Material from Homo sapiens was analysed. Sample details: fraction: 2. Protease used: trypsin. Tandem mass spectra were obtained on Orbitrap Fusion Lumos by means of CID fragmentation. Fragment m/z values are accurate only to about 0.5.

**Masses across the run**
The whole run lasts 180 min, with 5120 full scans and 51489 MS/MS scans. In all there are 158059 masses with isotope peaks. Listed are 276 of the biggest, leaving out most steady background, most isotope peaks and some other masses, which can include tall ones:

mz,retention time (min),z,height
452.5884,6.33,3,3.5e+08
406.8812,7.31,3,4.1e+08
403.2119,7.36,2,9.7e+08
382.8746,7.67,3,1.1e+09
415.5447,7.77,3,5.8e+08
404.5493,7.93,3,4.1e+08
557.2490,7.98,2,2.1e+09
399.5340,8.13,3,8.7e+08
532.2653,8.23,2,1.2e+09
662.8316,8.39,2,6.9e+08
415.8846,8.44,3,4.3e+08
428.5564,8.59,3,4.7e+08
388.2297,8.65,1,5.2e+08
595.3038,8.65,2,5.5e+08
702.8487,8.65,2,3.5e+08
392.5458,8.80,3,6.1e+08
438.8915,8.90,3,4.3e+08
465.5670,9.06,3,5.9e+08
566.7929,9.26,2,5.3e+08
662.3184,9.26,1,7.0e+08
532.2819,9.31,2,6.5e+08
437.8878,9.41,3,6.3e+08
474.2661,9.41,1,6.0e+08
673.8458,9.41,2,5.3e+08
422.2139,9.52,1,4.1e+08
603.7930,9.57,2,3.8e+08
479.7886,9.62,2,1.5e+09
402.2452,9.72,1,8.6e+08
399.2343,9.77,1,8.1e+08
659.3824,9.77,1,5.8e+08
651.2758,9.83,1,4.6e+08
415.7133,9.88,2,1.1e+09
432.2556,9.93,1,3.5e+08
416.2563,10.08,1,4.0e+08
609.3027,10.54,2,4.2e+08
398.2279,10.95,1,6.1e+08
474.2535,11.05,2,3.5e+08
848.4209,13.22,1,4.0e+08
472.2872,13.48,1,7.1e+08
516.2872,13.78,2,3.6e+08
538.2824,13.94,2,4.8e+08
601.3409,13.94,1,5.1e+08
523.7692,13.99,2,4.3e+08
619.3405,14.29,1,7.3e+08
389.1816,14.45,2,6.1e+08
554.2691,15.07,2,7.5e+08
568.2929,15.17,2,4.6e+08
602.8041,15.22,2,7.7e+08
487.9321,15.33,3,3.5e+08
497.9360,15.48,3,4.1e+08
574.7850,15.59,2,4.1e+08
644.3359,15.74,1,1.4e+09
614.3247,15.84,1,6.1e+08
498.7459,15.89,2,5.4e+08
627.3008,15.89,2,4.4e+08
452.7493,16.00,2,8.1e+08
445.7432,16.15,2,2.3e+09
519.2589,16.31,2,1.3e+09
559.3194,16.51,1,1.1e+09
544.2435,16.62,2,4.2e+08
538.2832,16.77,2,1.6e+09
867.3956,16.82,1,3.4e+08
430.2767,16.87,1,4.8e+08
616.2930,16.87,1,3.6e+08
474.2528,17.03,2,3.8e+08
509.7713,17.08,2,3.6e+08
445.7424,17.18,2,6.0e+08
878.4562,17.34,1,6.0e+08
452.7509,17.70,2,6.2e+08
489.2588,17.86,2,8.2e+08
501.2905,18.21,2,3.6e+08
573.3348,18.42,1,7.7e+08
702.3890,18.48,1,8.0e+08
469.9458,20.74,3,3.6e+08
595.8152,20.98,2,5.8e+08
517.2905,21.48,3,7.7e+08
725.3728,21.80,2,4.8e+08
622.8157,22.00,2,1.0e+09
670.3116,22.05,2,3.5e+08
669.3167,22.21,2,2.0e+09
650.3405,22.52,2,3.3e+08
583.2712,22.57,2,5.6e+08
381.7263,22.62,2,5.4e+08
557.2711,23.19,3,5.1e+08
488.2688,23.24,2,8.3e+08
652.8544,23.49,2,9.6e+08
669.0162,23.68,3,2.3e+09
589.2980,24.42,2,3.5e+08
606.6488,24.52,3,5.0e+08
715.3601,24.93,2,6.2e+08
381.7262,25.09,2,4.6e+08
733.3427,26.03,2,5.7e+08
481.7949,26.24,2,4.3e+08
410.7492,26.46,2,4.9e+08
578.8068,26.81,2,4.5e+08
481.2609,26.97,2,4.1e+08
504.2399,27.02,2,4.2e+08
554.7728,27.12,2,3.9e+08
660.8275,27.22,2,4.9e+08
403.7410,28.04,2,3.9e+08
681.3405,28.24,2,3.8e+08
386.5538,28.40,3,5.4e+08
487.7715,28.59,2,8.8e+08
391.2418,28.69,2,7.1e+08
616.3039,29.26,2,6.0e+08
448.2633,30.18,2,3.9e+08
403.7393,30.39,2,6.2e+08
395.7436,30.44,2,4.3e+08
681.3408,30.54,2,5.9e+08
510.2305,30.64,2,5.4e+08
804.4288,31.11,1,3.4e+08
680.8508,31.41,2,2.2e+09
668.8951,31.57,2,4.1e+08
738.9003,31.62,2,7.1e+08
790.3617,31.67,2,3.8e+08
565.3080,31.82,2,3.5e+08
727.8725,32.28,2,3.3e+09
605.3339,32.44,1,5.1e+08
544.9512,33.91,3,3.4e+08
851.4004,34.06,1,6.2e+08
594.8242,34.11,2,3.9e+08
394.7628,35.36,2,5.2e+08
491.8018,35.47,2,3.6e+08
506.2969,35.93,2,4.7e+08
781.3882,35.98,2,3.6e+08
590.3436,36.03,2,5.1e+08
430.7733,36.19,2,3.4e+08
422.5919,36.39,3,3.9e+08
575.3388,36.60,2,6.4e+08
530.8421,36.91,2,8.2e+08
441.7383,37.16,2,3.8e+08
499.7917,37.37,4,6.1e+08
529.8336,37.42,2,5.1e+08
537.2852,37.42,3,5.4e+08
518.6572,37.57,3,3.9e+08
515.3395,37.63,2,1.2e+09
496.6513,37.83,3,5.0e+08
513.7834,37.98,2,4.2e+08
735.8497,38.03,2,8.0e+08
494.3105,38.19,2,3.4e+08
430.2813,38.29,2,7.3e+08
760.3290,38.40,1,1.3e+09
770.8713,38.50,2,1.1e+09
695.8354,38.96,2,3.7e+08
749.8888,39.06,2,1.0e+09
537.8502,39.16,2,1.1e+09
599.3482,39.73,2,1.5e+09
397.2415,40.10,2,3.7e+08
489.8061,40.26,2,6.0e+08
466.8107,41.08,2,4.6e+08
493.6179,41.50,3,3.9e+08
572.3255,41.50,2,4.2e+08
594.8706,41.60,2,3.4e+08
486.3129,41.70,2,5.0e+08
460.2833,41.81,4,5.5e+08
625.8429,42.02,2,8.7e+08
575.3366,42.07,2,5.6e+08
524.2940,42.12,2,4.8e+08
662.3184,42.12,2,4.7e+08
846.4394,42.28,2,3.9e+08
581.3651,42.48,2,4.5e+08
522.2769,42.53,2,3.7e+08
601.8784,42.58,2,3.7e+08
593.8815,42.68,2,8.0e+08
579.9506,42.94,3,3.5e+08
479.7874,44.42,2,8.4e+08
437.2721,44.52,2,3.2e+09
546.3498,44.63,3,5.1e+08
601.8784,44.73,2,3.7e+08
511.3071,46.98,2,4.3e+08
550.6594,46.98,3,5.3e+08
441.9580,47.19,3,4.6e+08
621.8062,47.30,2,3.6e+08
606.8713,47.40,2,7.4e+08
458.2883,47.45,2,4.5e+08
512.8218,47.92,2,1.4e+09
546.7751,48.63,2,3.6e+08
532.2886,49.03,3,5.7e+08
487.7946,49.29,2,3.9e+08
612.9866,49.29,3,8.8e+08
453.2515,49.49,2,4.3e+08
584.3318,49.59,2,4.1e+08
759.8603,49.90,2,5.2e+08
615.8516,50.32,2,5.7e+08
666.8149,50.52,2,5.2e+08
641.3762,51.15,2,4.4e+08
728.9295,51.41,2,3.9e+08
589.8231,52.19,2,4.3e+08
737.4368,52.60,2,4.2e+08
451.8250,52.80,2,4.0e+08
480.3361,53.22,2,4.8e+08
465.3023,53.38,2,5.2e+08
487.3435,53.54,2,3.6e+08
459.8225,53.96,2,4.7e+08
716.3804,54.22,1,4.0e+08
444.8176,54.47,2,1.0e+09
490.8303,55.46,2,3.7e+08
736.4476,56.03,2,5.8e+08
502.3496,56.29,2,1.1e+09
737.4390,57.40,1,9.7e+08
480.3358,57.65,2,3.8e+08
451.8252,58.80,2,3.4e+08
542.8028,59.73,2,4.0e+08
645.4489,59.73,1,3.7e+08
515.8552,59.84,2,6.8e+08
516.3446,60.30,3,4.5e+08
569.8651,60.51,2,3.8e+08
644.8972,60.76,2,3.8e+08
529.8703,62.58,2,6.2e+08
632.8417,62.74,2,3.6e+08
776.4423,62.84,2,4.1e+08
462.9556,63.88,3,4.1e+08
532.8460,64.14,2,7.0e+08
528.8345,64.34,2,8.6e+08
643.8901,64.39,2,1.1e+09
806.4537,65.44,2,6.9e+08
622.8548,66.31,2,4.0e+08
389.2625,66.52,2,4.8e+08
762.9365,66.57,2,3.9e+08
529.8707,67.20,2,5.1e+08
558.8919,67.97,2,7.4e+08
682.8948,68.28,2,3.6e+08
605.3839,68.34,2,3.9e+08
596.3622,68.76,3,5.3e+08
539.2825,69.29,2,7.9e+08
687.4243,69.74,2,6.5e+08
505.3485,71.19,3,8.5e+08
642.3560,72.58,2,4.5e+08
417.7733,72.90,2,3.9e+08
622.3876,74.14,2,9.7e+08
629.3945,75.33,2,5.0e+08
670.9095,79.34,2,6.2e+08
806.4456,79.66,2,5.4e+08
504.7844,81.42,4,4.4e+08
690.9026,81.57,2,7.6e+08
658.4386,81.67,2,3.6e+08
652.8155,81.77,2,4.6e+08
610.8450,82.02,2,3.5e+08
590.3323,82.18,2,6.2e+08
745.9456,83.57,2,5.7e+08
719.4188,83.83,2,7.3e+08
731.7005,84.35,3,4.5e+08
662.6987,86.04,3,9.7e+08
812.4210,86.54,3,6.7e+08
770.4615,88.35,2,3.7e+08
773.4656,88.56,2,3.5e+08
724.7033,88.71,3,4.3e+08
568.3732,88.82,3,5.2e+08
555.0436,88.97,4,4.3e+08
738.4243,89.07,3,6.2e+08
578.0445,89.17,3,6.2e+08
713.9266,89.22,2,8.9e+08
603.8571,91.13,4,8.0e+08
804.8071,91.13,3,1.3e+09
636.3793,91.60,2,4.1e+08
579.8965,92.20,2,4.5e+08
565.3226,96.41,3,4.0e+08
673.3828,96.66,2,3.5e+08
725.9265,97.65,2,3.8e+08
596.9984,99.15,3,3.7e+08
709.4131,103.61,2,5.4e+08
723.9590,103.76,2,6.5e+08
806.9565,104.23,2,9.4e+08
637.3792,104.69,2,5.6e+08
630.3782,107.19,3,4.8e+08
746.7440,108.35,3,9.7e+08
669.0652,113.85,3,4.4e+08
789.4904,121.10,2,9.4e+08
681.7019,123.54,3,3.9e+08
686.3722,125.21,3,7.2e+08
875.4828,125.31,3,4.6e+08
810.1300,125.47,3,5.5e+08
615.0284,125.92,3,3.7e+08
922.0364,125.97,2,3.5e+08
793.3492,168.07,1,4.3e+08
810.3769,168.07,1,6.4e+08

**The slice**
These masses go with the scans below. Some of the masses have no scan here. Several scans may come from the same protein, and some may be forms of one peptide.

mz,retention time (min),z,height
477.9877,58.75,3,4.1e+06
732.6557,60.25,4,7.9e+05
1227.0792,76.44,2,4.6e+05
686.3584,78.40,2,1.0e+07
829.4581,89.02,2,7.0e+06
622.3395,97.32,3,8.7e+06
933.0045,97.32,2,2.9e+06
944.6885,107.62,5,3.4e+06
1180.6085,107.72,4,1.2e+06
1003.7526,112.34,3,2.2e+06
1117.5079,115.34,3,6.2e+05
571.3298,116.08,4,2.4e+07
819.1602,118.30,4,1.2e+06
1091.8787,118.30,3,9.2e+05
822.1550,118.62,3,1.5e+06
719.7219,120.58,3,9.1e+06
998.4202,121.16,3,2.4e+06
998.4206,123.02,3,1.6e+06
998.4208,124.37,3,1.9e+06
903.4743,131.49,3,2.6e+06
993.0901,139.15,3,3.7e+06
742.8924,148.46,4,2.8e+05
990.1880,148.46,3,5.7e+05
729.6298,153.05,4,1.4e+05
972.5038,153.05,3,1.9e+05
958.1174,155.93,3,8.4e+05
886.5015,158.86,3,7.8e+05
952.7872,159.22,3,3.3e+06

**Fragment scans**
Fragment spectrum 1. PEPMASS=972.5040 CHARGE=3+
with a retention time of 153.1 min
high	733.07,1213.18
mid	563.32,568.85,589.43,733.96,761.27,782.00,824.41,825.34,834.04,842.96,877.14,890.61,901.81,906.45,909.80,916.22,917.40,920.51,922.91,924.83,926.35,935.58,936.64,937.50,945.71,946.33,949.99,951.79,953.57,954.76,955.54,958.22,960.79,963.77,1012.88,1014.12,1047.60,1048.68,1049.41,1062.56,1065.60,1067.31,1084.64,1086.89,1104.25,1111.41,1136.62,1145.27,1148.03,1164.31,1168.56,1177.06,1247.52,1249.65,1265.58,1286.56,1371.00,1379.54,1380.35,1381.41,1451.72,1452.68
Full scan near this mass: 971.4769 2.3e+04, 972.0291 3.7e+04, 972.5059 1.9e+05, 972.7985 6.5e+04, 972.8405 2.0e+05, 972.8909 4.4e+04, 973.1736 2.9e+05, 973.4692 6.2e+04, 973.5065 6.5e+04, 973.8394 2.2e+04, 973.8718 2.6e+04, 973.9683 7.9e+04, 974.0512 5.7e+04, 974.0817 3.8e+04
Best match: [TMT6plex]-DFAFNIQAISDSLSELC[Carbamidomethyl]ENK[TMT6plex]R
Probability: 0.99
Peak labels: 935.58 (y5), 1048.68 (y6), 589.43 (y7 2+), 733.07 (y10 2+), 834.04 (y12 2+), 890.61 (y13 2+), 1177.06 (y18 2+), 1286.56 (y20 2+), 563.32 (b3), 824.41 (b5), 937.50 (b6), 1065.60 (b7), 1136.62 (b8), 1249.65 (b9), 1451.72 (b11), 920.51 (b6-NH3), 1047.60 (b7-H2O), 825.34 (b5 M+1)

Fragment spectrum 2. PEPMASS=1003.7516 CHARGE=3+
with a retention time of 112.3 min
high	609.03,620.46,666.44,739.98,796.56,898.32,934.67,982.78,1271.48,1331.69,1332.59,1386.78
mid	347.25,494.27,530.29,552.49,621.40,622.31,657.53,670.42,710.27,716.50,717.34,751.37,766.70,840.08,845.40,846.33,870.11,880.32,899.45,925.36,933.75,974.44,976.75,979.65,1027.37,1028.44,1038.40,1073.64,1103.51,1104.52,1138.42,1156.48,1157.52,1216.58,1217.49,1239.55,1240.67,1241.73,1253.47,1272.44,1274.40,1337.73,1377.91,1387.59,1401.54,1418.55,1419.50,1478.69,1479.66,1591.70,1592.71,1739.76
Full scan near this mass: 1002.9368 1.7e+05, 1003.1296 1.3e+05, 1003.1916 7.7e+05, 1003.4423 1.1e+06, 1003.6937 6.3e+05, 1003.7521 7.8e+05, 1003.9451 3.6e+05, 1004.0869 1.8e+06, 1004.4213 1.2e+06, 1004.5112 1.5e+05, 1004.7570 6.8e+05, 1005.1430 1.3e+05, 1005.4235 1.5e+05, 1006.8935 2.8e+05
Best match: [TMT6plex]-DQDEQEELDFLFDEEM[Oxidation]EQM[Oxidation]DGR
Probability: 0.99
Peak labels: 347.25 (y3), 494.27 (y4), 622.31 (y5), 751.37 (y6), 898.32 (y7), 1027.37 (y8), 1156.48 (y9), 1271.48 (y10), 1418.55 (y11), 766.70 (y12 2+), 840.08 (y13 2+), 717.34 (b4), 845.40 (b5), 974.44 (b6), 1103.51 (b7), 1216.58 (b8), 1331.69 (b9), 1478.69 (b10), 1591.70 (b11), 796.56 (b11 2+), 870.11 (b12 2+), 880.32 (y7-H2O), 1138.42 (y9-H2O), 1253.47 (y10-H2O), 1401.54 (y11-NH3), 846.33 (b5 M+1), 899.45 (y7 M+1), 1028.44 (y8 M+1), 1104.52 (b7 M+1), 1157.52 (y9 M+1), 1217.49 (b8 M+1), 1272.44 (y10 M+1), 1332.59 (b9 M+1), 1419.50 (y11 M+1), 1479.66 (b10 M+1), 1592.71 (b11 M+1)

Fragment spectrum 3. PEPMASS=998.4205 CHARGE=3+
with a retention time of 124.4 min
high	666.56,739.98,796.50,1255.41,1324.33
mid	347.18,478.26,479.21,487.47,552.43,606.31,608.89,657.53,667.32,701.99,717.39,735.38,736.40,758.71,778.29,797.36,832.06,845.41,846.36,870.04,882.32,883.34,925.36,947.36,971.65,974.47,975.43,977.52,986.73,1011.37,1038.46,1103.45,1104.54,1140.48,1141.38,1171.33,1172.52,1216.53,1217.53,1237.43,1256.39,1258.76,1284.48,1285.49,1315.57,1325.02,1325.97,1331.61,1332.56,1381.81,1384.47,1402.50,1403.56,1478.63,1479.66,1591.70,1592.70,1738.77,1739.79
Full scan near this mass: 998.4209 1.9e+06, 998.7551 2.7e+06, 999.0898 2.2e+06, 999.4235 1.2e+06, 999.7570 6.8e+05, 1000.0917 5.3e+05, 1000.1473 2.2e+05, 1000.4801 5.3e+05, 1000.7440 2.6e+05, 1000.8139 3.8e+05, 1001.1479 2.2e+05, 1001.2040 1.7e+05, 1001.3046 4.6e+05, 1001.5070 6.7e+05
Against scan 2, the neutral mass is about 15.99 Da lighter. The peaks in common include scan 2's b7, b8, b9, b10, b11, b11 2+, b12 2+ and y3. Shifted by that mass: scan 2's y4 to 478.26, y5 to 606.31, y6 to 735.38, y7 to 882.32, y8 to 1011.37.
Best match: [TMT6plex]-DQDEQEELDFLFDEEM[Oxidation]EQMDGR
Probability: 0.99
Peak labels: 347.18 (y3), 478.26 (y4), 606.31 (y5), 735.38 (y6), 882.32 (y7), 1011.37 (y8), 1140.48 (y9), 1255.41 (y10), 1402.50 (y11), 701.99 (y11 2+), 758.71 (y12 2+), 832.06 (y13 2+), 1325.02 (y21 2+), 717.39 (b4), 845.41 (b5), 974.47 (b6), 1103.45 (b7), 552.43 (b7 2+), 1216.53 (b8), 608.89 (b8 2+), 1331.61 (b9), 1478.63 (b10), 739.98 (b10 2+), 1591.70 (b11), 796.50 (b11 2+), 1738.77 (b12), 870.04 (b12 2+), 1258.76 (b18 2+), 1324.33 (b19 2+), 1381.81 (b20 2+), 1237.43 (y10-H2O), 1384.47 (y11-H2O), 479.21 (y4 M+1), 736.40 (y6 M+1), 846.36 (b5 M+1), 883.34 (y7 M+1), 975.43 (b6 M+1), 1104.54 (b7 M+1), 1141.38 (y9 M+1), 1217.53 (b8 M+1), 1256.39 (y10 M+1), 1332.56 (b9 M+1), 1403.56 (y11 M+1), 1479.66 (b10 M+1), 1592.70 (b11 M+1), 1739.79 (b12 M+1)

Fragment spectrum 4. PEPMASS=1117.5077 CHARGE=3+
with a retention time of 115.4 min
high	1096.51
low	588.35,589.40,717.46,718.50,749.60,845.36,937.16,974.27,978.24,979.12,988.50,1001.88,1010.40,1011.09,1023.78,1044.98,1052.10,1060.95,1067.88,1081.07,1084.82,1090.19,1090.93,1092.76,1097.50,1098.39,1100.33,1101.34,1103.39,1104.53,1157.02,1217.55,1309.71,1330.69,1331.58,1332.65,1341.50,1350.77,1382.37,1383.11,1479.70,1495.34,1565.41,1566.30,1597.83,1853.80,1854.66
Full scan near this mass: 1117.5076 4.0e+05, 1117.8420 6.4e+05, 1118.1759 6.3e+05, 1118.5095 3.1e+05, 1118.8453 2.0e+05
Against scan 2, this peptide measures about 341.27 Da heavier. The peaks in common include scan 2's b4, b6 and b9. Shifted by that mass, divided by the ion's charge: that scan's y13 2+ to 1010.40 (y14 2+ here).
Best match: [TMT6plex]-DQDEQEELDFLFDEEM[Oxidation]EQMDGRK[TMT6plex]
Probability: 0.55
Alternative assignments: [TMT6plex]-DQDEQEELDFLFDEEMEQM[Oxidation]DGRK[TMT6plex], probability 0.45
The doubt is over which residue is modified.
Peak labels for the first candidate: 749.60 (y10 2+), 1010.40 (y14 2+), 1067.88 (y15 2+), 1382.37 (y20 2+), 588.35 (b3), 717.46 (b4), 974.27 (b6), 1331.58 (b9), 1350.77 (y9-H2O), 718.50 (b4 M+1), 1332.65 (b9 M+1)

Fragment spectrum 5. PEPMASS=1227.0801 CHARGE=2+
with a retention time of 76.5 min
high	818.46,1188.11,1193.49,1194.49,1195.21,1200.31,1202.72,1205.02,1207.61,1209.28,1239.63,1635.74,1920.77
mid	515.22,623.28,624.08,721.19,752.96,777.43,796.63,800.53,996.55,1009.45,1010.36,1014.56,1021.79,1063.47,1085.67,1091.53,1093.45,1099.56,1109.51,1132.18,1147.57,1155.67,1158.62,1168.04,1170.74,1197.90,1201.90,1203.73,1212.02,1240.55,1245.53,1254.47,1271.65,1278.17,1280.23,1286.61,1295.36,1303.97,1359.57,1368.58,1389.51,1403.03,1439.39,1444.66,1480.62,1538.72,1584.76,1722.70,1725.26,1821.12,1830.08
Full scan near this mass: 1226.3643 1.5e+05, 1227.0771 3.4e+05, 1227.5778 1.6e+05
Best match: [TMT6plex]-ESSPTSPVAETEGTIMEESSR
Probability: 0.90
Peak labels: 1009.45 (y9), 1239.63 (y11), 1368.58 (y12), 1439.39 (y13), 1538.72 (y14), 1635.74 (y15), 1722.70 (y16), 1920.77 (y18), 818.46 (b6), 1014.56 (b8), 1085.67 (b9), 1444.66 (b12), 721.19 (y6-NH3), 515.22 (b3-H2O), 800.53 (b6-H2O), 996.55 (b8-H2O), 1584.76 (b14-H2O), 1010.36 (y9 M+1), 1240.55 (y11 M+1)

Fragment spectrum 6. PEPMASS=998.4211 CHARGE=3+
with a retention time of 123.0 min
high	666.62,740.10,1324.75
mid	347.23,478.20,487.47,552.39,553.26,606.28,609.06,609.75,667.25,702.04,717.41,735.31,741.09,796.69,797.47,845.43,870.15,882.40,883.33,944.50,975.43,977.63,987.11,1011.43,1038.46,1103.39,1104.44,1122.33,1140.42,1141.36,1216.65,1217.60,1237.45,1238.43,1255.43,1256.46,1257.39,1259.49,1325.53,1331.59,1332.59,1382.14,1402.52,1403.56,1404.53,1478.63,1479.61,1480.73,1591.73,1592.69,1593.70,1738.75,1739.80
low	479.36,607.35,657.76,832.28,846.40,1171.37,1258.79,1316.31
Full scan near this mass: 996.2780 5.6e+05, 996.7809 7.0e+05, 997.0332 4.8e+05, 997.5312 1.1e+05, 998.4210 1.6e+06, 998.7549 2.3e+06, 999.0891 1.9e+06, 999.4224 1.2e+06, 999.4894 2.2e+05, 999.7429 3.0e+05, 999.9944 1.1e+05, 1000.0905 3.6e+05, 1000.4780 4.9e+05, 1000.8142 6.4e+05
The same precursor as scan 3. Recurring here: that scan's y6, y7, y8, y9, y10, y11, y11 2+ and y13 2+.
Best match: [TMT6plex]-DQDEQEELDFLFDEEM[Oxidation]EQMDGR
Probability: 0.99
Peak labels: 347.23 (y3), 478.20 (y4), 606.28 (y5), 735.31 (y6), 882.40 (y7), 1011.43 (y8), 1140.42 (y9), 1255.43 (y10), 1402.52 (y11), 702.04 (y11 2+), 832.28 (y13 2+), 717.41 (b4), 845.43 (b5), 1103.39 (b7), 552.39 (b7 2+), 1216.65 (b8), 1331.59 (b9), 666.62 (b9 2+), 1478.63 (b10), 740.10 (b10 2+), 1591.73 (b11), 796.69 (b11 2+), 1738.75 (b12), 870.15 (b12 2+), 1258.79 (b18 2+), 1237.45 (y10-H2O), 1238.43 (y10-NH3), 479.36 (y4 M+1), 846.40 (b5 M+1), 1104.44 (b7 M+1), 1141.36 (y9 M+1), 1256.46 (y10 M+1), 1739.80 (b12 M+1)

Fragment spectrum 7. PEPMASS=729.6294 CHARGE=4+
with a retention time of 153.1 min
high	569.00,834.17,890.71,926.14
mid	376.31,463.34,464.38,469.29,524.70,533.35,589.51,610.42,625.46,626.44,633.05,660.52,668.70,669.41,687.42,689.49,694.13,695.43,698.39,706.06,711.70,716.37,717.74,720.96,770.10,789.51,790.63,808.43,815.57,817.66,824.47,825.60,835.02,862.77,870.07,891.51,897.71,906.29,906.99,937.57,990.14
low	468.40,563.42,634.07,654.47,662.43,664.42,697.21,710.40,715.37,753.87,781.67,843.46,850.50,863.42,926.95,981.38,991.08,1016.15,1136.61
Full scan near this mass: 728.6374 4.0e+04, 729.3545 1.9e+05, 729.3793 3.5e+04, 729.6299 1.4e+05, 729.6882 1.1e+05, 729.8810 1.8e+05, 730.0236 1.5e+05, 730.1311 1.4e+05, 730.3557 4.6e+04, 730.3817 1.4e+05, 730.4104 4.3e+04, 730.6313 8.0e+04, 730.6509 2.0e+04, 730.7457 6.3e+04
The same neutral mass as scan 1, at another charge and at about the same time. Recurring here: that scan's b3, b5, b6, b8, y7 2+, y12 2+ and y13 2+.
Best match: [TMT6plex]-DFAFNIQAISDSLSELC[Carbamidomethyl]ENK[TMT6plex]R
Probability: 0.99
Peak labels: 468.40 (y5 2+), 589.51 (y7 2+), 633.05 (y8 2+), 689.49 (y9 2+), 790.63 (y11 2+), 834.17 (y12 2+), 890.71 (y13 2+), 926.14 (y14 2+), 990.14 (y15 2+), 563.42 (b3), 710.40 (b4), 824.47 (b5), 937.57 (b6), 1136.61 (b8), 569.00 (b8 2+), 625.46 (b9 2+), 770.10 (b12 2+), 870.07 (b14 2+), 654.47 (y15-H2O 3+), 825.60 (b5 M+1)

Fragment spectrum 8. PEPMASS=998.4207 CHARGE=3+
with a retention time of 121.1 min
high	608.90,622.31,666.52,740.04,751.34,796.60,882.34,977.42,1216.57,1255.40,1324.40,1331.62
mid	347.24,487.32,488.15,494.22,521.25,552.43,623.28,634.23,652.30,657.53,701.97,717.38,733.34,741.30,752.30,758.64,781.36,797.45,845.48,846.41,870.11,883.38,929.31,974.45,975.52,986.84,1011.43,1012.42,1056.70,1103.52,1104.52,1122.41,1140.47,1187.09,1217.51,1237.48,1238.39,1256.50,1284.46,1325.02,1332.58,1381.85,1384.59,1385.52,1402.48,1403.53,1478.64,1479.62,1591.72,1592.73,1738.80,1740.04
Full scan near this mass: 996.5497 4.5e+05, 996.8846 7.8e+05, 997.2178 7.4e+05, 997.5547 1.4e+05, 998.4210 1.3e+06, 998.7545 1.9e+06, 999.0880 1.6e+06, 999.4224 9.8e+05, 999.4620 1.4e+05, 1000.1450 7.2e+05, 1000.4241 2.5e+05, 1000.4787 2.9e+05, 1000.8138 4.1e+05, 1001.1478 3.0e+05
Same precursor as scan 3, but 3 min earlier. A modification may sit on another residue here, which would move the fragments between the two sites. The peaks in common include that scan's y7, y8, y9, y10, y11, y11 2+, y12 2+ and y21 2+.
Best match: [TMT6plex]-DQDEQEELDFLFDEEMEQM[Oxidation]DGR
Probability: 0.99
Peak labels: 347.24 (y3), 494.22 (y4), 622.31 (y5), 751.34 (y6), 882.34 (y7), 1011.43 (y8), 1140.47 (y9), 1255.40 (y10), 1402.48 (y11), 701.97 (y11 2+), 758.64 (y12 2+), 1325.02 (y21 2+), 717.38 (b4), 845.48 (b5), 974.45 (b6), 1103.52 (b7), 552.43 (b7 2+), 1216.57 (b8), 608.90 (b8 2+), 1331.62 (b9), 1478.64 (b10), 740.04 (b10 2+), 1591.72 (b11), 796.60 (b11 2+), 1738.80 (b12), 870.11 (b12 2+), 1056.70 (b15 2+), 1324.40 (b19 2+), 1381.85 (b20 2+), 733.34 (y6-H2O), 1237.48 (y10-H2O), 1122.41 (y9-H2O or b16 2+), 623.28 (y5 M+1), 752.30 (y6 M+1), 883.38 (y7 M+1), 975.52 (b6 M+1), 1012.42 (y8 M+1), 1104.52 (b7 M+1), 1217.51 (b8 M+1), 1238.39 (y10-H2O M+1), 1256.50 (y10 M+1), 1332.58 (b9 M+1), 1403.53 (y11 M+1), 1479.62 (b10 M+1), 1592.73 (b11 M+1)

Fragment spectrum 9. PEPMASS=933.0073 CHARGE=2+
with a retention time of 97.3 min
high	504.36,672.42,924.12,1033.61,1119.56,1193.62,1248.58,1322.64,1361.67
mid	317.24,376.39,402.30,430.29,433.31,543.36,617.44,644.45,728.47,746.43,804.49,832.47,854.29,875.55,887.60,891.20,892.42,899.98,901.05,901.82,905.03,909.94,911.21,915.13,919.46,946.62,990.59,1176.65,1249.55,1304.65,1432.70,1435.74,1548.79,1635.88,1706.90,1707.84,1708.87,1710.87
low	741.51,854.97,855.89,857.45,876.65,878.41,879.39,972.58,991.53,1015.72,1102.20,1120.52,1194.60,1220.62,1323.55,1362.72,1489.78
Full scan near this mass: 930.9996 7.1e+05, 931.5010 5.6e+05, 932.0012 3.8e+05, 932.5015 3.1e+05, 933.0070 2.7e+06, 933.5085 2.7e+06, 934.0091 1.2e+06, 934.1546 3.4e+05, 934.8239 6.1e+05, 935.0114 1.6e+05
Best match: [TMT6plex]-SLLEC[Carbamidomethyl]SAEEIAGK[TMT6plex]
Probability: 0.99
Peak labels: 376.39 (y1), 433.31 (y2), 504.36 (y3), 617.44 (y4), 746.43 (y5), 875.55 (y6), 946.62 (y7), 1033.61 (y8), 1193.62 (y9), 1322.64 (y10), 1435.74 (y11), 1548.79 (y12), 317.24 (b1), 430.29 (b2), 543.36 (b3), 672.42 (b4), 832.47 (b5), 919.46 (b6), 990.59 (b7), 1119.56 (b8), 1248.58 (b9), 1361.67 (b10), 1432.70 (b11), 1489.78 (b12), 728.47 (y5-H2O), 857.45 (y6-H2O), 1015.72 (y8-H2O), 1176.65 (y9-NH3), 1304.65 (y10-H2O), 972.58 (b7-H2O), 402.30 (a2), 644.45 (a4), 804.49 (a5), 1220.62 (a9), 924.12 (prec-H2O 2+), 876.65 (y6 M+1), 991.53 (b7 M+1), 1120.52 (b8 M+1), 1194.60 (y9 M+1), 1249.55 (b9 M+1), 1323.55 (y10 M+1), 1362.72 (b10 M+1)

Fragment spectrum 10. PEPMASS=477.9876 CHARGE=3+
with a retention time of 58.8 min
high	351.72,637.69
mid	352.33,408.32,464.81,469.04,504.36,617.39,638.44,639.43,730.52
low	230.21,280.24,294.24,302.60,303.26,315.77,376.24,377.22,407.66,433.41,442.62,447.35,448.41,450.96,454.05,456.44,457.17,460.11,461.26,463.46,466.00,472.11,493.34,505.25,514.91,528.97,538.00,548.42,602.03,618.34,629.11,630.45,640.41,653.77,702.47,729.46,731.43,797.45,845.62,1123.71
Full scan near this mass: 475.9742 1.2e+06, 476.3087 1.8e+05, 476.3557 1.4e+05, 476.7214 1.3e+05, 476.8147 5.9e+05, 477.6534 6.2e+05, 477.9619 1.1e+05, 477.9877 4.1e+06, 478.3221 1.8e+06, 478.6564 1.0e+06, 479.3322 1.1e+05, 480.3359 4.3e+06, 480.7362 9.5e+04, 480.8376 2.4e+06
Best match: [TMT6plex]-K[TMT6plex]DILGAK[TMT6plex]
Probability: 0.99
Peak labels: 376.24 (y1), 447.35 (y2), 504.36 (y3), 617.39 (y4), 730.52 (y5), 845.62 (y6), 294.24 (b1 2+), 702.47 (b2), 351.72 (b2 2+), 408.32 (b3 2+), 464.81 (b4 2+), 493.34 (b5 2+), 528.97 (b6 2+), 472.11 (prec-H2O 3+), 377.22 (y1 M+1), 448.41 (y2 M+1), 505.25 (y3 M+1), 618.34 (y4 M+1), 731.43 (y5 M+1)

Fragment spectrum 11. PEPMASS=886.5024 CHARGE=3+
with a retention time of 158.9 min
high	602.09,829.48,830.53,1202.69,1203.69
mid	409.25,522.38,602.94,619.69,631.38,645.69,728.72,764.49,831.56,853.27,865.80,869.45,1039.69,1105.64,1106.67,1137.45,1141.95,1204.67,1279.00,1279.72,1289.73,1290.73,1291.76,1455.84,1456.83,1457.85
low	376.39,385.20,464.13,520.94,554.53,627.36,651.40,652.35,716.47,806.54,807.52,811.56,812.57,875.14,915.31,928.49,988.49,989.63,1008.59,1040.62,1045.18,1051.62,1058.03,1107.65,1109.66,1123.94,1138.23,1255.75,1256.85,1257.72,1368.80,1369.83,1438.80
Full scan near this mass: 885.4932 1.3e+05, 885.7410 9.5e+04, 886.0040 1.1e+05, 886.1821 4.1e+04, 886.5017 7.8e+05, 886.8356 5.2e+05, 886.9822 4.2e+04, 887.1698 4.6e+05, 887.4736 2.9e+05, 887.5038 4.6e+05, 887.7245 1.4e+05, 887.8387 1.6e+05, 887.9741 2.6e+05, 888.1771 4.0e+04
Best match: [TMT6plex]-FPELLPLSELSPPMLIEHPLR
Probability: 0.99
Peak labels: 385.20 (y3), 522.38 (y4), 651.40 (y5), 764.49 (y6), 1008.59 (y8), 1105.64 (y9), 1202.69 (y10), 602.09 (y10 2+), 1289.73 (y11), 645.69 (y11 2+), 915.31 (y16 2+), 716.47 (b4), 829.48 (b5), 1039.69 (b7), 1255.75 (b9), 1368.80 (b10), 1455.84 (b11), 1137.45 (b18 2+), 811.56 (b5-H2O), 728.72 (b11 2+ or y19 3+), 830.53 (b5 M+1), 1040.62 (b7 M+1)

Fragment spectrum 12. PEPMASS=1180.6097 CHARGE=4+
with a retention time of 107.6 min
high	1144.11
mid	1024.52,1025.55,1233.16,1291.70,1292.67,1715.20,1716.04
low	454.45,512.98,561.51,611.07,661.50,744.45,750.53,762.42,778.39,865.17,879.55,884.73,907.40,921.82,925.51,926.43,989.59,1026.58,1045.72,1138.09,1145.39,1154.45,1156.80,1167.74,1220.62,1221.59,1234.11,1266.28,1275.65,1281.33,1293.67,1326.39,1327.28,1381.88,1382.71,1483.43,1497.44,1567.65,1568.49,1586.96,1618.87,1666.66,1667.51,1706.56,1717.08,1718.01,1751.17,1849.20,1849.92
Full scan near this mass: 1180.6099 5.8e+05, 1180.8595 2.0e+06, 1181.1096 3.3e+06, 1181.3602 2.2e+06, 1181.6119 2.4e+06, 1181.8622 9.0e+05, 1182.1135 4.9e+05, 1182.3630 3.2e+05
Best match: [TMT6plex]-GSESATYVPVAPPTPAWQPEIK[TMT6plex]PEPAWHDQDETSSVK[TMT6plex]
Probability: 0.90
Peak labels: 865.17 (y13 2+), 1326.39 (y19 2+), 1567.65 (y23 2+), 1666.66 (y25 2+), 1715.20 (y26 2+), 762.42 (b6), 925.51 (b7), 1024.52 (b8), 1291.70 (b11), 926.43 (b7 M+1), 1025.55 (b8 M+1), 1292.67 (b11 M+1)

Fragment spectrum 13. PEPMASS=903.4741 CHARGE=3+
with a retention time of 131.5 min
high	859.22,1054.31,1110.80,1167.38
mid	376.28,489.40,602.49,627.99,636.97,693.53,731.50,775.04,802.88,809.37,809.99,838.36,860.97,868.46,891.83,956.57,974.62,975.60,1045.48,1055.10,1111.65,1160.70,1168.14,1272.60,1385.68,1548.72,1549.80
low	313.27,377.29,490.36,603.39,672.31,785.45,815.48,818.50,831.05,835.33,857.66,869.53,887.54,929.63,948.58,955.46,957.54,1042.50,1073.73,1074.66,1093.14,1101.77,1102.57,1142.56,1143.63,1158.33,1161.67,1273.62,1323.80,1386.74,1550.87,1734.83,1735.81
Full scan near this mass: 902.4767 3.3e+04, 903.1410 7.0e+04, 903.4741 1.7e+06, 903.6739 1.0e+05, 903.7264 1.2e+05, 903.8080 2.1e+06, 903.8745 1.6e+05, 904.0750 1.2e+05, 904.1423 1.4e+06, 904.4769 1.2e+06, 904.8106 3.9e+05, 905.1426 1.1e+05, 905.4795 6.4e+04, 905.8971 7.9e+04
Best match: [TMT6plex]-YFDNVSSTELYSVDQELLK[TMT6plex]
Probability: 0.99
Peak labels: 376.28 (y1), 489.40 (y2), 602.49 (y3), 731.50 (y4), 974.62 (y6), 1073.73 (y7), 1160.70 (y8), 1323.80 (y9), 868.46 (b5), 955.46 (b6), 1042.50 (b7), 1272.60 (b9), 636.97 (b9 2+), 1385.68 (b10), 693.53 (b10 2+), 1548.72 (b11), 775.04 (b11 2+), 818.50 (b12 2+), 1734.83 (b13), 1054.31 (b16 2+), 1110.80 (b17 2+), 1167.38 (b18 2+), 956.57 (y6-H2O), 627.99 (b9-H2O 2+), 809.37 (b12-H2O 2+), 859.22 (b13-H2O 2+), 1101.77 (b17-H2O 2+), 1045.48 (b16-H2O 2+ or b16-NH3 2+), 377.29 (y1 M+1), 490.36 (y2 M+1), 603.39 (y3 M+1), 869.53 (b5 M+1), 975.60 (y6 M+1), 1161.67 (y8 M+1), 1273.62 (b9 M+1), 1386.74 (b10 M+1), 1549.80 (b11 M+1), 1735.81 (b13 M+1)

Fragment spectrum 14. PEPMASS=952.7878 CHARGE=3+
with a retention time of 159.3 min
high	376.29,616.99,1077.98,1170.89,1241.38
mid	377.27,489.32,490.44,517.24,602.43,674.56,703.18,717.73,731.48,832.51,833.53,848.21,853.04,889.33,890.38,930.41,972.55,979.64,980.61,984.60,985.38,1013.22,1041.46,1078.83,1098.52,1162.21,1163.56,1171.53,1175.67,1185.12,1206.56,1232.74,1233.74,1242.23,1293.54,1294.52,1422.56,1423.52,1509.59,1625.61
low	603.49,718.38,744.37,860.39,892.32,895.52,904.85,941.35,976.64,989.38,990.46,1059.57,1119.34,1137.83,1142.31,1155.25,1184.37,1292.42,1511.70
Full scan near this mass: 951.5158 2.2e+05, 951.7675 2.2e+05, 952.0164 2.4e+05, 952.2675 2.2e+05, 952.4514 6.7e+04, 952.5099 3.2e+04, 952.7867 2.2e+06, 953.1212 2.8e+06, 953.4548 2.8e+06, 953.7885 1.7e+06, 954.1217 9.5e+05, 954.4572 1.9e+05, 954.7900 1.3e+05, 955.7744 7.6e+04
Best match: [Acetyl]-MTGNAGEWC[Carbamidomethyl]LMESDPGVFTELIK[TMT6plex]
Probability: 0.99
Peak labels: 376.29 (y1), 489.32 (y2), 602.43 (y3), 731.48 (y4), 832.51 (y5), 979.64 (y6), 1232.74 (y9), 616.99 (y9 2+), 674.56 (y10 2+), 717.73 (y11 2+), 848.21 (y13 2+), 904.85 (y14 2+), 984.60 (y15 2+), 1077.98 (y16 2+), 1142.31 (y17 2+), 1170.89 (y18 2+), 1206.56 (y19 2+), 517.24 (b5), 703.18 (b7), 889.33 (b8), 1293.54 (b11), 1422.56 (b12), 1509.59 (b13), 1013.22 (b18 2+), 1184.37 (b21 2+), 1241.38 (b22 2+), 895.52 (y14-H2O 2+), 930.41 (b17-H2O 2+), 1175.67 (b21-H2O 2+), 377.27 (y1 M+1), 603.49 (y3 M+1), 833.53 (y5 M+1), 890.38 (b8 M+1), 980.61 (y6 M+1), 1233.74 (y9 M+1), 1294.52 (b11 M+1), 1423.52 (b12 M+1)

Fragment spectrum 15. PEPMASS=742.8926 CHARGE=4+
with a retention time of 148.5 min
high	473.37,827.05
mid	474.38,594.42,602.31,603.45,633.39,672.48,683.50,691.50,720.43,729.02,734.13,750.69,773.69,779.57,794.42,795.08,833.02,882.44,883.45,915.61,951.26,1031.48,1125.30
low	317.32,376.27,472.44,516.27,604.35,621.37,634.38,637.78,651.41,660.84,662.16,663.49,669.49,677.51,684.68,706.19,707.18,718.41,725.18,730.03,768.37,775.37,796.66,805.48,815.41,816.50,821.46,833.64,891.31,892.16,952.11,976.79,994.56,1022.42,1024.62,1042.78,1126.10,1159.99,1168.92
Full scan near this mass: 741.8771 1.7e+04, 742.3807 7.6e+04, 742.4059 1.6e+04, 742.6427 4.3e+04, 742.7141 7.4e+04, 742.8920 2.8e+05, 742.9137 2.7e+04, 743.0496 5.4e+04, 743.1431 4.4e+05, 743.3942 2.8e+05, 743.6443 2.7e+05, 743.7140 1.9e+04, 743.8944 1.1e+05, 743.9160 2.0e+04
Best match: [TMT6plex]-LINLPEDYSSLINQASNFSC[Carbamidomethyl]PK[TMT6plex]
Probability: 0.90
Peak labels: 376.27 (y1), 473.37 (y2), 633.39 (y3), 720.43 (y4), 691.50 (y10 2+), 683.50 (b4), 1024.62 (b7), 594.42 (b8 2+), 794.42 (b12 2+), 915.61 (b14 2+), 951.26 (b15 2+), 994.56 (b16 2+), 1125.30 (b18 2+), 882.44 (y14-H2O 2+), 729.02 (b11-H2O 2+), 474.38 (y2 M+1), 684.68 (b4 M+1)

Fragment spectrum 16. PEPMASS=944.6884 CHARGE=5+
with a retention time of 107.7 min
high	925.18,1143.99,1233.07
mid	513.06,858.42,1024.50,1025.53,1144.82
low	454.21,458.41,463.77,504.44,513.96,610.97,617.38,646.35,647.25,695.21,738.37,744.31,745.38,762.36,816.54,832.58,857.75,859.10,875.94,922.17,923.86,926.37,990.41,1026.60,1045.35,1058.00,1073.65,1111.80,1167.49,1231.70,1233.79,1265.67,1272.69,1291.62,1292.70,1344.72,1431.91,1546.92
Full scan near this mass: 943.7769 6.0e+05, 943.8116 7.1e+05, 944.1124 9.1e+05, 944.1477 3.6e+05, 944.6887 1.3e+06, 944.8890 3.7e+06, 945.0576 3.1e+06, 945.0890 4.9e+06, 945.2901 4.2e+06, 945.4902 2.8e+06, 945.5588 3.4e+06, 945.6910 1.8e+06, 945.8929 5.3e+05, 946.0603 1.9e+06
Same neutral mass as scan 12, in a different charge state and at about the same time. Shared peaks include that scan's b7, b8 and b11.
Best match: [TMT6plex]-GSESATYVPVAPPTPAWQPEIK[TMT6plex]PEPAWHDQDETSSVK[TMT6plex]
Probability: 0.90
Peak labels: 816.54 (y12 2+), 1143.99 (y26 3+), 1167.49 (y27 3+), 1233.07 (y29 3+), 925.18 (b7), 1024.50 (b8), 513.06 (b8 2+), 1291.62 (b11), 646.35 (b11 2+), 1431.91 (b23 2+), 744.31 (b6-H2O), 926.37 (b7 M+1), 1025.53 (b8 M+1), 1292.70 (b11 M+1)

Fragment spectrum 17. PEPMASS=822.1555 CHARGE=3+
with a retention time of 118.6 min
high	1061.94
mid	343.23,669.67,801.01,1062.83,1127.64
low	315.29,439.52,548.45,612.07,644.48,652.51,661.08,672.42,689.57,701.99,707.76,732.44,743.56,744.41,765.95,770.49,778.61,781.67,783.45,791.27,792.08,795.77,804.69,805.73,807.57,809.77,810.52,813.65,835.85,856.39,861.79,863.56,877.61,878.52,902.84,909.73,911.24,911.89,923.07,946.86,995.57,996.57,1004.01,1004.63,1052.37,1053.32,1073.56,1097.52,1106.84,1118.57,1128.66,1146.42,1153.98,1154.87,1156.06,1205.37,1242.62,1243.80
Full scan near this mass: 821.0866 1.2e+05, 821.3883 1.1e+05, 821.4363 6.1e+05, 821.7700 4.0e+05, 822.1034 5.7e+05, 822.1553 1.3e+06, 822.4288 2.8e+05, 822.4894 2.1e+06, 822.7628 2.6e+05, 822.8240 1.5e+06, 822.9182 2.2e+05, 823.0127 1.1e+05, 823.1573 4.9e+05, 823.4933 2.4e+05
Best match: [TMT6plex]-IPVINK[TMT6plex]VDGTLLVGEDAPR
Probability: 0.99
Peak labels: 856.39 (y8), 1127.64 (y11), 1242.62 (y12), 652.51 (b4), 669.67 (b8 2+), 911.24 (b13 2+), 315.29 (a1), 343.23 (y3 or b1), 1061.94 (b16 2+ or y18 2+), 1128.66 (y11 M+1)

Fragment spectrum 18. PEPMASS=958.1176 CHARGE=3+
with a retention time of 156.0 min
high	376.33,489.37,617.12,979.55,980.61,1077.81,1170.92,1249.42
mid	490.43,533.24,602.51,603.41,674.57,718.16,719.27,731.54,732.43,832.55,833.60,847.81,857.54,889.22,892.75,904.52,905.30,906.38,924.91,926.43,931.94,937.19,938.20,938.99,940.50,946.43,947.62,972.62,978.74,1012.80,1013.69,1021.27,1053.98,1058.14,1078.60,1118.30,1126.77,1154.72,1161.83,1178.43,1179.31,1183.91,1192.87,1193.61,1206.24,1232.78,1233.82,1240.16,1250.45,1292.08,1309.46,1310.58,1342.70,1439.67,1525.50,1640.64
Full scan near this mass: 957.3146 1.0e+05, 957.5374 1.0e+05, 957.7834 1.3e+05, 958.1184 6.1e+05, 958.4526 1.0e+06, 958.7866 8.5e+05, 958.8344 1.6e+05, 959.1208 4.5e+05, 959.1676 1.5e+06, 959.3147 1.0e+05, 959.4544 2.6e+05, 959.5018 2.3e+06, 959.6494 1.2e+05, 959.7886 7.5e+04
Relative to scan 14, the neutral mass is about 15.99 Da heavier. Shared peaks include that scan's y9, y9 2+, y10 2+, y11 2+, y14 2+, y16 2+, y18 2+ and y19 2+. Shifted by that mass: scan 14's b5 to 533.24, b7 to 719.27, b8 to 905.30, b11 to 1309.46, b13 to 1525.50.
Best match: [Acetyl]-M[Oxidation]TGNAGEWC[Carbamidomethyl]LMESDPGVFTELIK[TMT6plex]
Probability: 0.99
Peak labels: 376.33 (y1), 489.37 (y2), 602.51 (y3), 731.54 (y4), 832.55 (y5), 979.55 (y6), 1232.78 (y9), 617.12 (y9 2+), 674.57 (y10 2+), 718.16 (y11 2+), 904.52 (y14 2+), 1077.81 (y16 2+), 1170.92 (y18 2+), 1206.24 (y19 2+), 1292.08 (y21 2+), 533.24 (b5), 719.27 (b7), 905.30 (b8), 1178.43 (b10), 1309.46 (b11), 1525.50 (b13), 1640.64 (b14), 1021.27 (b18 2+), 1192.87 (b21 2+), 1249.42 (b22 2+), 1161.83 (y18-H2O 2+), 1240.16 (b22-H2O 2+), 490.43 (y2 M+1), 603.41 (y3 M+1), 732.43 (y4 M+1), 906.38 (b8 M+1), 980.61 (y6 M+1), 1179.31 (b10 M+1), 1233.82 (y9 M+1), 1310.58 (b11 M+1)

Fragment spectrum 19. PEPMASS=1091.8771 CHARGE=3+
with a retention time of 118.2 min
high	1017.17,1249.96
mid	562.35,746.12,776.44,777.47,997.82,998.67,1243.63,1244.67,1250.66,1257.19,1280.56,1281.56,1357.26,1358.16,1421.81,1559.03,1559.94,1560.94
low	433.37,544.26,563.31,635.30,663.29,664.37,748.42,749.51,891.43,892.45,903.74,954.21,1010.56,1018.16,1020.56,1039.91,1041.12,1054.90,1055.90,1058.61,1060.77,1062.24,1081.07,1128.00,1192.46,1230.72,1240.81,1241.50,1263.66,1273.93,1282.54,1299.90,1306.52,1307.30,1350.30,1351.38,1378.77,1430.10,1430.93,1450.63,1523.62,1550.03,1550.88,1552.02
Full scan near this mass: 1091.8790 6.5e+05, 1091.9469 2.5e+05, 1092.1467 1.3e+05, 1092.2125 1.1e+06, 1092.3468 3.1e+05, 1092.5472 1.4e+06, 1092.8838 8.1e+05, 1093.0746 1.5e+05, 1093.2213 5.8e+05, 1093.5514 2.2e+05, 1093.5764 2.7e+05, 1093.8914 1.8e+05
Best match: [TMT6plex]-WC[Carbamidomethyl]SLPYEDSTWELK[TMT6plex]EDVDEGK[TMT6plex]
Probability: 0.99
Peak labels: 433.37 (y2), 562.35 (y3), 891.43 (y6), 1020.56 (y7), 746.12 (y9 2+), 903.74 (y11 2+), 954.21 (y12 2+), 997.82 (y13 2+), 1430.10 (y20 2+), 663.29 (b3), 1280.56 (b8), 1128.00 (b14 2+), 544.26 (y3-H2O), 1450.63 (b10-H2O), 635.30 (a3), 748.42 (a4), 776.44 (y5 or b4), 1249.96 (y17 2+ or b16 2+), 563.31 (y3 M+1), 1281.56 (b8 M+1)

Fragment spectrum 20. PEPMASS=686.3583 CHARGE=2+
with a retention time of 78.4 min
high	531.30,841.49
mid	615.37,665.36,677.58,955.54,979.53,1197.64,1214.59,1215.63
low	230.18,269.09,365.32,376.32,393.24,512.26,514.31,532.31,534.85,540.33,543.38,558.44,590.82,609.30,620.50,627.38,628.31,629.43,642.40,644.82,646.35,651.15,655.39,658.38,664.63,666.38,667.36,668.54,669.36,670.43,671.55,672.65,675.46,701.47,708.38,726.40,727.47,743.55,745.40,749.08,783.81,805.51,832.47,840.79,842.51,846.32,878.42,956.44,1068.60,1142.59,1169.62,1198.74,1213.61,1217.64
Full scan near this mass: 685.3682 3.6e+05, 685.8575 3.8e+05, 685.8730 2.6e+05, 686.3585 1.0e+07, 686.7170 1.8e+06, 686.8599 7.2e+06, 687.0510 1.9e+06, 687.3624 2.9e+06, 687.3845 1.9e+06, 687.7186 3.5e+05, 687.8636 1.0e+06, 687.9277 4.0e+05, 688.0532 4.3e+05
Best match: [TMT6plex]-YFSVDNLER
Probability: 0.99
Peak labels: 531.30 (y4), 646.35 (y5), 745.40 (y6), 832.47 (y7), 979.53 (y8), 393.24 (b1), 540.33 (b2), 627.38 (b3), 726.40 (b4), 841.49 (b5), 955.54 (b6), 1068.60 (b7), 1197.64 (b8), 514.31 (y4-NH3), 708.38 (b4-H2O), 365.32 (a1), 677.58 (prec-H2O 2+), 532.31 (y4 M+1), 842.51 (b5 M+1), 956.44 (b6 M+1), 1198.74 (b8 M+1)

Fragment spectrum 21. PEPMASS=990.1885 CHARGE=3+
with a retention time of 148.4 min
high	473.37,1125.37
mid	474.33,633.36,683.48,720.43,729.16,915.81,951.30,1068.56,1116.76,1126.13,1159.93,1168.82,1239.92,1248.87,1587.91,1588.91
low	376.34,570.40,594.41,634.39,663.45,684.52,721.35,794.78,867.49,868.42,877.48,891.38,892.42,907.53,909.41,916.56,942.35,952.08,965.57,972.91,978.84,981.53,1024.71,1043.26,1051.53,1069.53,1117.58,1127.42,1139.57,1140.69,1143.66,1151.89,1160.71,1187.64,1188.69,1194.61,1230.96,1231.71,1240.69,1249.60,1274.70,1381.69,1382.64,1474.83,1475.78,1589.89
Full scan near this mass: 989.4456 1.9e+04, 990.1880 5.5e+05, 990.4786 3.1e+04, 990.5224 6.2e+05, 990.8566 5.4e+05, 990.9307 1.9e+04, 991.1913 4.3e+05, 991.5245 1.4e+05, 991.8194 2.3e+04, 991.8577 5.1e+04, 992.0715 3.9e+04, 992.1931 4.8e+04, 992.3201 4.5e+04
Same neutral mass as scan 15, in a different charge state and at about the same time. Recurring here: scan 15's b7, b14 2+, b15 2+, b18 2+, y1, y2, y3 and y4.
Best match: [TMT6plex]-LINLPEDYSSLINQASNFSC[Carbamidomethyl]PK[TMT6plex]
Probability: 0.99
Peak labels: 376.34 (y1), 473.37 (y2), 633.36 (y3), 720.43 (y4), 867.49 (y5), 981.53 (y6), 1068.56 (y7), 1139.57 (y8), 1381.69 (y10), 1143.66 (y18 2+), 570.40 (b3), 683.48 (b4), 1024.71 (b7), 1187.64 (b8), 1274.70 (b9), 1474.83 (b11), 1587.91 (b12), 915.81 (b14 2+), 951.30 (b15 2+), 1125.37 (b18 2+), 1168.82 (b19 2+), 1248.87 (b20 2+), 1249.60 (y9-H2O), 729.16 (b11-H2O 2+), 1239.92 (b20-H2O 2+), 474.33 (y2 M+1), 684.52 (b4 M+1), 721.35 (y4 M+1), 868.42 (y5 M+1), 1069.53 (y7 M+1), 1140.69 (y8 M+1), 1188.69 (b8 M+1), 1382.64 (y10 M+1), 1475.78 (b11 M+1), 1588.91 (b12 M+1)

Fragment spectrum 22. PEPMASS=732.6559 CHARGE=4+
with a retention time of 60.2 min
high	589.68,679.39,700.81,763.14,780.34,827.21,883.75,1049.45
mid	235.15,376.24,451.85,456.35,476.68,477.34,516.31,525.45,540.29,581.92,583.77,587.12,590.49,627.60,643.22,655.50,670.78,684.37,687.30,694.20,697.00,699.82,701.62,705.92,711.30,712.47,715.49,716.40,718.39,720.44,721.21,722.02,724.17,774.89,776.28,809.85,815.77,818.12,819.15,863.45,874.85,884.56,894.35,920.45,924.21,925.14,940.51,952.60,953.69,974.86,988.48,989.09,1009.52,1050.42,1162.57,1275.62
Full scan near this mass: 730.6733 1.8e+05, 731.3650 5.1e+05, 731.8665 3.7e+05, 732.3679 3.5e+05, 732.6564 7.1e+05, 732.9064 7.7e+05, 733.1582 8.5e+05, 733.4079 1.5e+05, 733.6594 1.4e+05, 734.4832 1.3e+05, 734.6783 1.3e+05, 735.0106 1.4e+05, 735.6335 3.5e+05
Best match: [TMT6plex]-EDSSGASGEILQNTK[TMT6plex]PHQITK[TMT6plex]
Probability: 0.99
Peak labels: 376.24 (y1), 477.34 (y2), 718.39 (y4), 952.60 (y6), 655.50 (y7 2+), 705.92 (y8 2+), 763.14 (y9 2+), 827.21 (y10 2+), 883.75 (y11 2+), 589.68 (y11 3+), 776.28 (b6), 863.45 (b7), 920.45 (b8), 1049.45 (b9), 1162.57 (b10), 581.92 (b10 2+), 1275.62 (b11), 809.85 (b14 2+), 988.48 (b15 2+), 780.34 (b18 3+), 687.30 (b5-H2O), 818.12 (b19 3+ or y10-H2O 2+), 953.69 (y6 M+1), 1050.42 (b9 M+1)

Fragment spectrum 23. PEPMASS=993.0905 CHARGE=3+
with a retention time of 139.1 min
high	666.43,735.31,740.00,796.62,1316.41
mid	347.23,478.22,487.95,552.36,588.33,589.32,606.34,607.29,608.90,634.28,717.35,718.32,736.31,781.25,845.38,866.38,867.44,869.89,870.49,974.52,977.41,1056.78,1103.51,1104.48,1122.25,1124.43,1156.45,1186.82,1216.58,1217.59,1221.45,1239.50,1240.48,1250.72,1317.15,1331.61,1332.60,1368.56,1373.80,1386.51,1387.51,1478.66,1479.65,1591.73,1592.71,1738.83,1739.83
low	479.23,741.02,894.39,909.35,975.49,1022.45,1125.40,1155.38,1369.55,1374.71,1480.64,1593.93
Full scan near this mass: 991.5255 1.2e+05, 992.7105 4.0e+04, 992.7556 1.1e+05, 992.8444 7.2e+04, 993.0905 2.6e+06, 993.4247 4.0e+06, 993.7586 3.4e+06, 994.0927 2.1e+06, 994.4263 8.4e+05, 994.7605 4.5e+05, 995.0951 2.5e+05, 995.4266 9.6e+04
Relative to scan 3, this peptide measures about 15.99 Da lighter. Shared peaks include that scan's b11, b11 2+, b12, b12 2+, y3, y4, y5 and y6. Moved by the same mass, divided by the ion's charge: scan 3's b18 2+ to 1250.72, b19 2+ to 1316.41, b20 2+ to 1373.80, y7 to 866.38, y9 to 1124.43.
Best match: [TMT6plex]-DQDEQEELDFLFDEEMEQMDGR
Probability: 0.99
Peak labels: 347.23 (y3), 478.22 (y4), 606.34 (y5), 735.31 (y6), 866.38 (y7), 1124.43 (y9), 1239.50 (y10), 1386.51 (y11), 1317.15 (y21 2+), 588.33 (b3), 717.35 (b4), 845.38 (b5), 974.52 (b6), 1103.51 (b7), 552.36 (b7 2+), 1216.58 (b8), 608.90 (b8 2+), 1331.61 (b9), 666.43 (b9 2+), 1478.66 (b10), 740.00 (b10 2+), 1591.73 (b11), 796.62 (b11 2+), 1738.83 (b12), 869.89 (b12 2+), 1056.78 (b15 2+), 1250.72 (b18 2+), 1316.41 (b19 2+), 1373.80 (b20 2+), 589.32 (y5-NH3), 977.41 (y8-H2O), 1221.45 (y10-H2O), 1368.56 (y11-H2O), 1122.25 (b16 2+ or y18-H2O 2+), 479.23 (y4 M+1), 607.29 (y5 M+1), 736.31 (y6 M+1), 867.44 (y7 M+1), 975.49 (b6 M+1), 1104.48 (b7 M+1), 1125.40 (y9 M+1), 1217.59 (b8 M+1), 1240.48 (y10 M+1), 1332.60 (b9 M+1), 1369.55 (y11-H2O M+1), 1387.51 (y11 M+1), 1479.65 (b10 M+1), 1592.71 (b11 M+1), 1739.83 (b12 M+1)

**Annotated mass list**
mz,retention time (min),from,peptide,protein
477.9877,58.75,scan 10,[TMT6plex]-K[TMT6plex]DILGAK[TMT6plex],TMTC3
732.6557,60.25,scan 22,[TMT6plex]-EDSSGASGEILQNTK[TMT6plex]PHQITK[TMT6plex],DDX60L
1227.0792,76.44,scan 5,[TMT6plex]-ESSPTSPVAETEGTIMEESSR,UBR2
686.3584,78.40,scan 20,[TMT6plex]-YFSVDNLER,LARP1
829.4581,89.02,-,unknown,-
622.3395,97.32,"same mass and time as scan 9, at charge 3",[TMT6plex]-SLLEC[Carbamidomethyl]SAEEIAGK[TMT6plex],UBR2
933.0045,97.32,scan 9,[TMT6plex]-SLLEC[Carbamidomethyl]SAEEIAGK[TMT6plex],UBR2
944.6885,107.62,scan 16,[TMT6plex]-GSESATYVPVAPPTPAWQPEIK[TMT6plex]PEPAWHDQDETSSVK[TMT6plex],LARP1
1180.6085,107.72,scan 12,[TMT6plex]-GSESATYVPVAPPTPAWQPEIK[TMT6plex]PEPAWHDQDETSSVK[TMT6plex],LARP1
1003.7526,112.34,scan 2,[TMT6plex]-DQDEQEELDFLFDEEM[Oxidation]EQM[Oxidation]DGR,LARP1
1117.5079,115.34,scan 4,[TMT6plex]-DQDEQEELDFLFDEEM[Oxidation]EQMDGRK[TMT6plex] (site uncertain),LARP1
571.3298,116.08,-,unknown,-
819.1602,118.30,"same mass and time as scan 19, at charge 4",[TMT6plex]-WC[Carbamidomethyl]SLPYEDSTWELK[TMT6plex]EDVDEGK[TMT6plex],CHD8
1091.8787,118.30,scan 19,[TMT6plex]-WC[Carbamidomethyl]SLPYEDSTWELK[TMT6plex]EDVDEGK[TMT6plex],CHD8
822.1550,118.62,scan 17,[TMT6plex]-IPVINK[TMT6plex]VDGTLLVGEDAPR,CHD8
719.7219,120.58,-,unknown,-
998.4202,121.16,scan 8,[TMT6plex]-DQDEQEELDFLFDEEMEQM[Oxidation]DGR,LARP1
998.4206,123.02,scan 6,[TMT6plex]-DQDEQEELDFLFDEEM[Oxidation]EQMDGR,LARP1
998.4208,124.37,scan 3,[TMT6plex]-DQDEQEELDFLFDEEM[Oxidation]EQMDGR,LARP1
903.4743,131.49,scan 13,[TMT6plex]-YFDNVSSTELYSVDQELLK[TMT6plex],LARP1
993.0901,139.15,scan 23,[TMT6plex]-DQDEQEELDFLFDEEMEQMDGR,LARP1
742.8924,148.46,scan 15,[TMT6plex]-LINLPEDYSSLINQASNFSC[Carbamidomethyl]PK[TMT6plex],UBR2
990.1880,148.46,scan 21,[TMT6plex]-LINLPEDYSSLINQASNFSC[Carbamidomethyl]PK[TMT6plex],UBR2
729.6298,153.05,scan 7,[TMT6plex]-DFAFNIQAISDSLSELC[Carbamidomethyl]ENK[TMT6plex]R,DDX60L
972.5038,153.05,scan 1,[TMT6plex]-DFAFNIQAISDSLSELC[Carbamidomethyl]ENK[TMT6plex]R,DDX60L
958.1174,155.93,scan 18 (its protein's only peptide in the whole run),[Acetyl]-M[Oxidation]TGNAGEWC[Carbamidomethyl]LMESDPGVFTELIK[TMT6plex],UCHL5 (rests on one peptide)
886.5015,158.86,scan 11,[TMT6plex]-FPELLPLSELSPPMLIEHPLR,UBR2
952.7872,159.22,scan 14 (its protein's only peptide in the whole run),[Acetyl]-MTGNAGEWC[Carbamidomethyl]LMESDPGVFTELIK[TMT6plex],UCHL5 (rests on one peptide)

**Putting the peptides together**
- Scans 1, 7 and 22: 2 peptides of Probable ATP-dependent RNA helicase DDX60-like (DDX60L, Q5H9U9). These scans cover residues 548-568 and 1655-1675 of its 1706 residues.
- Scans 2, 3, 4, 6, 8, 12, 13, 16, 20 and 23: 5 peptides of La-related protein 1 (LARP1, Q6PKG0). These scans cover residues 290-326, 386-404, 414-422 and 598-620 of its 1096 residues.
- Scans 5, 9, 11, 15 and 21: 4 peptides of E3 ubiquitin-protein ligase UBR2 (UBR2, Q8IWV8). These scans cover residues 15-27, 634-654, 1004-1024 and 1600-1621 of its 1755 residues.
- Scans 17 and 19: 2 peptides of Chromodomain-helicase-DNA-binding protein 8 (CHD8, Q9HCK8). These scans cover residues 751-771 and 2315-2333 of its 2581 residues.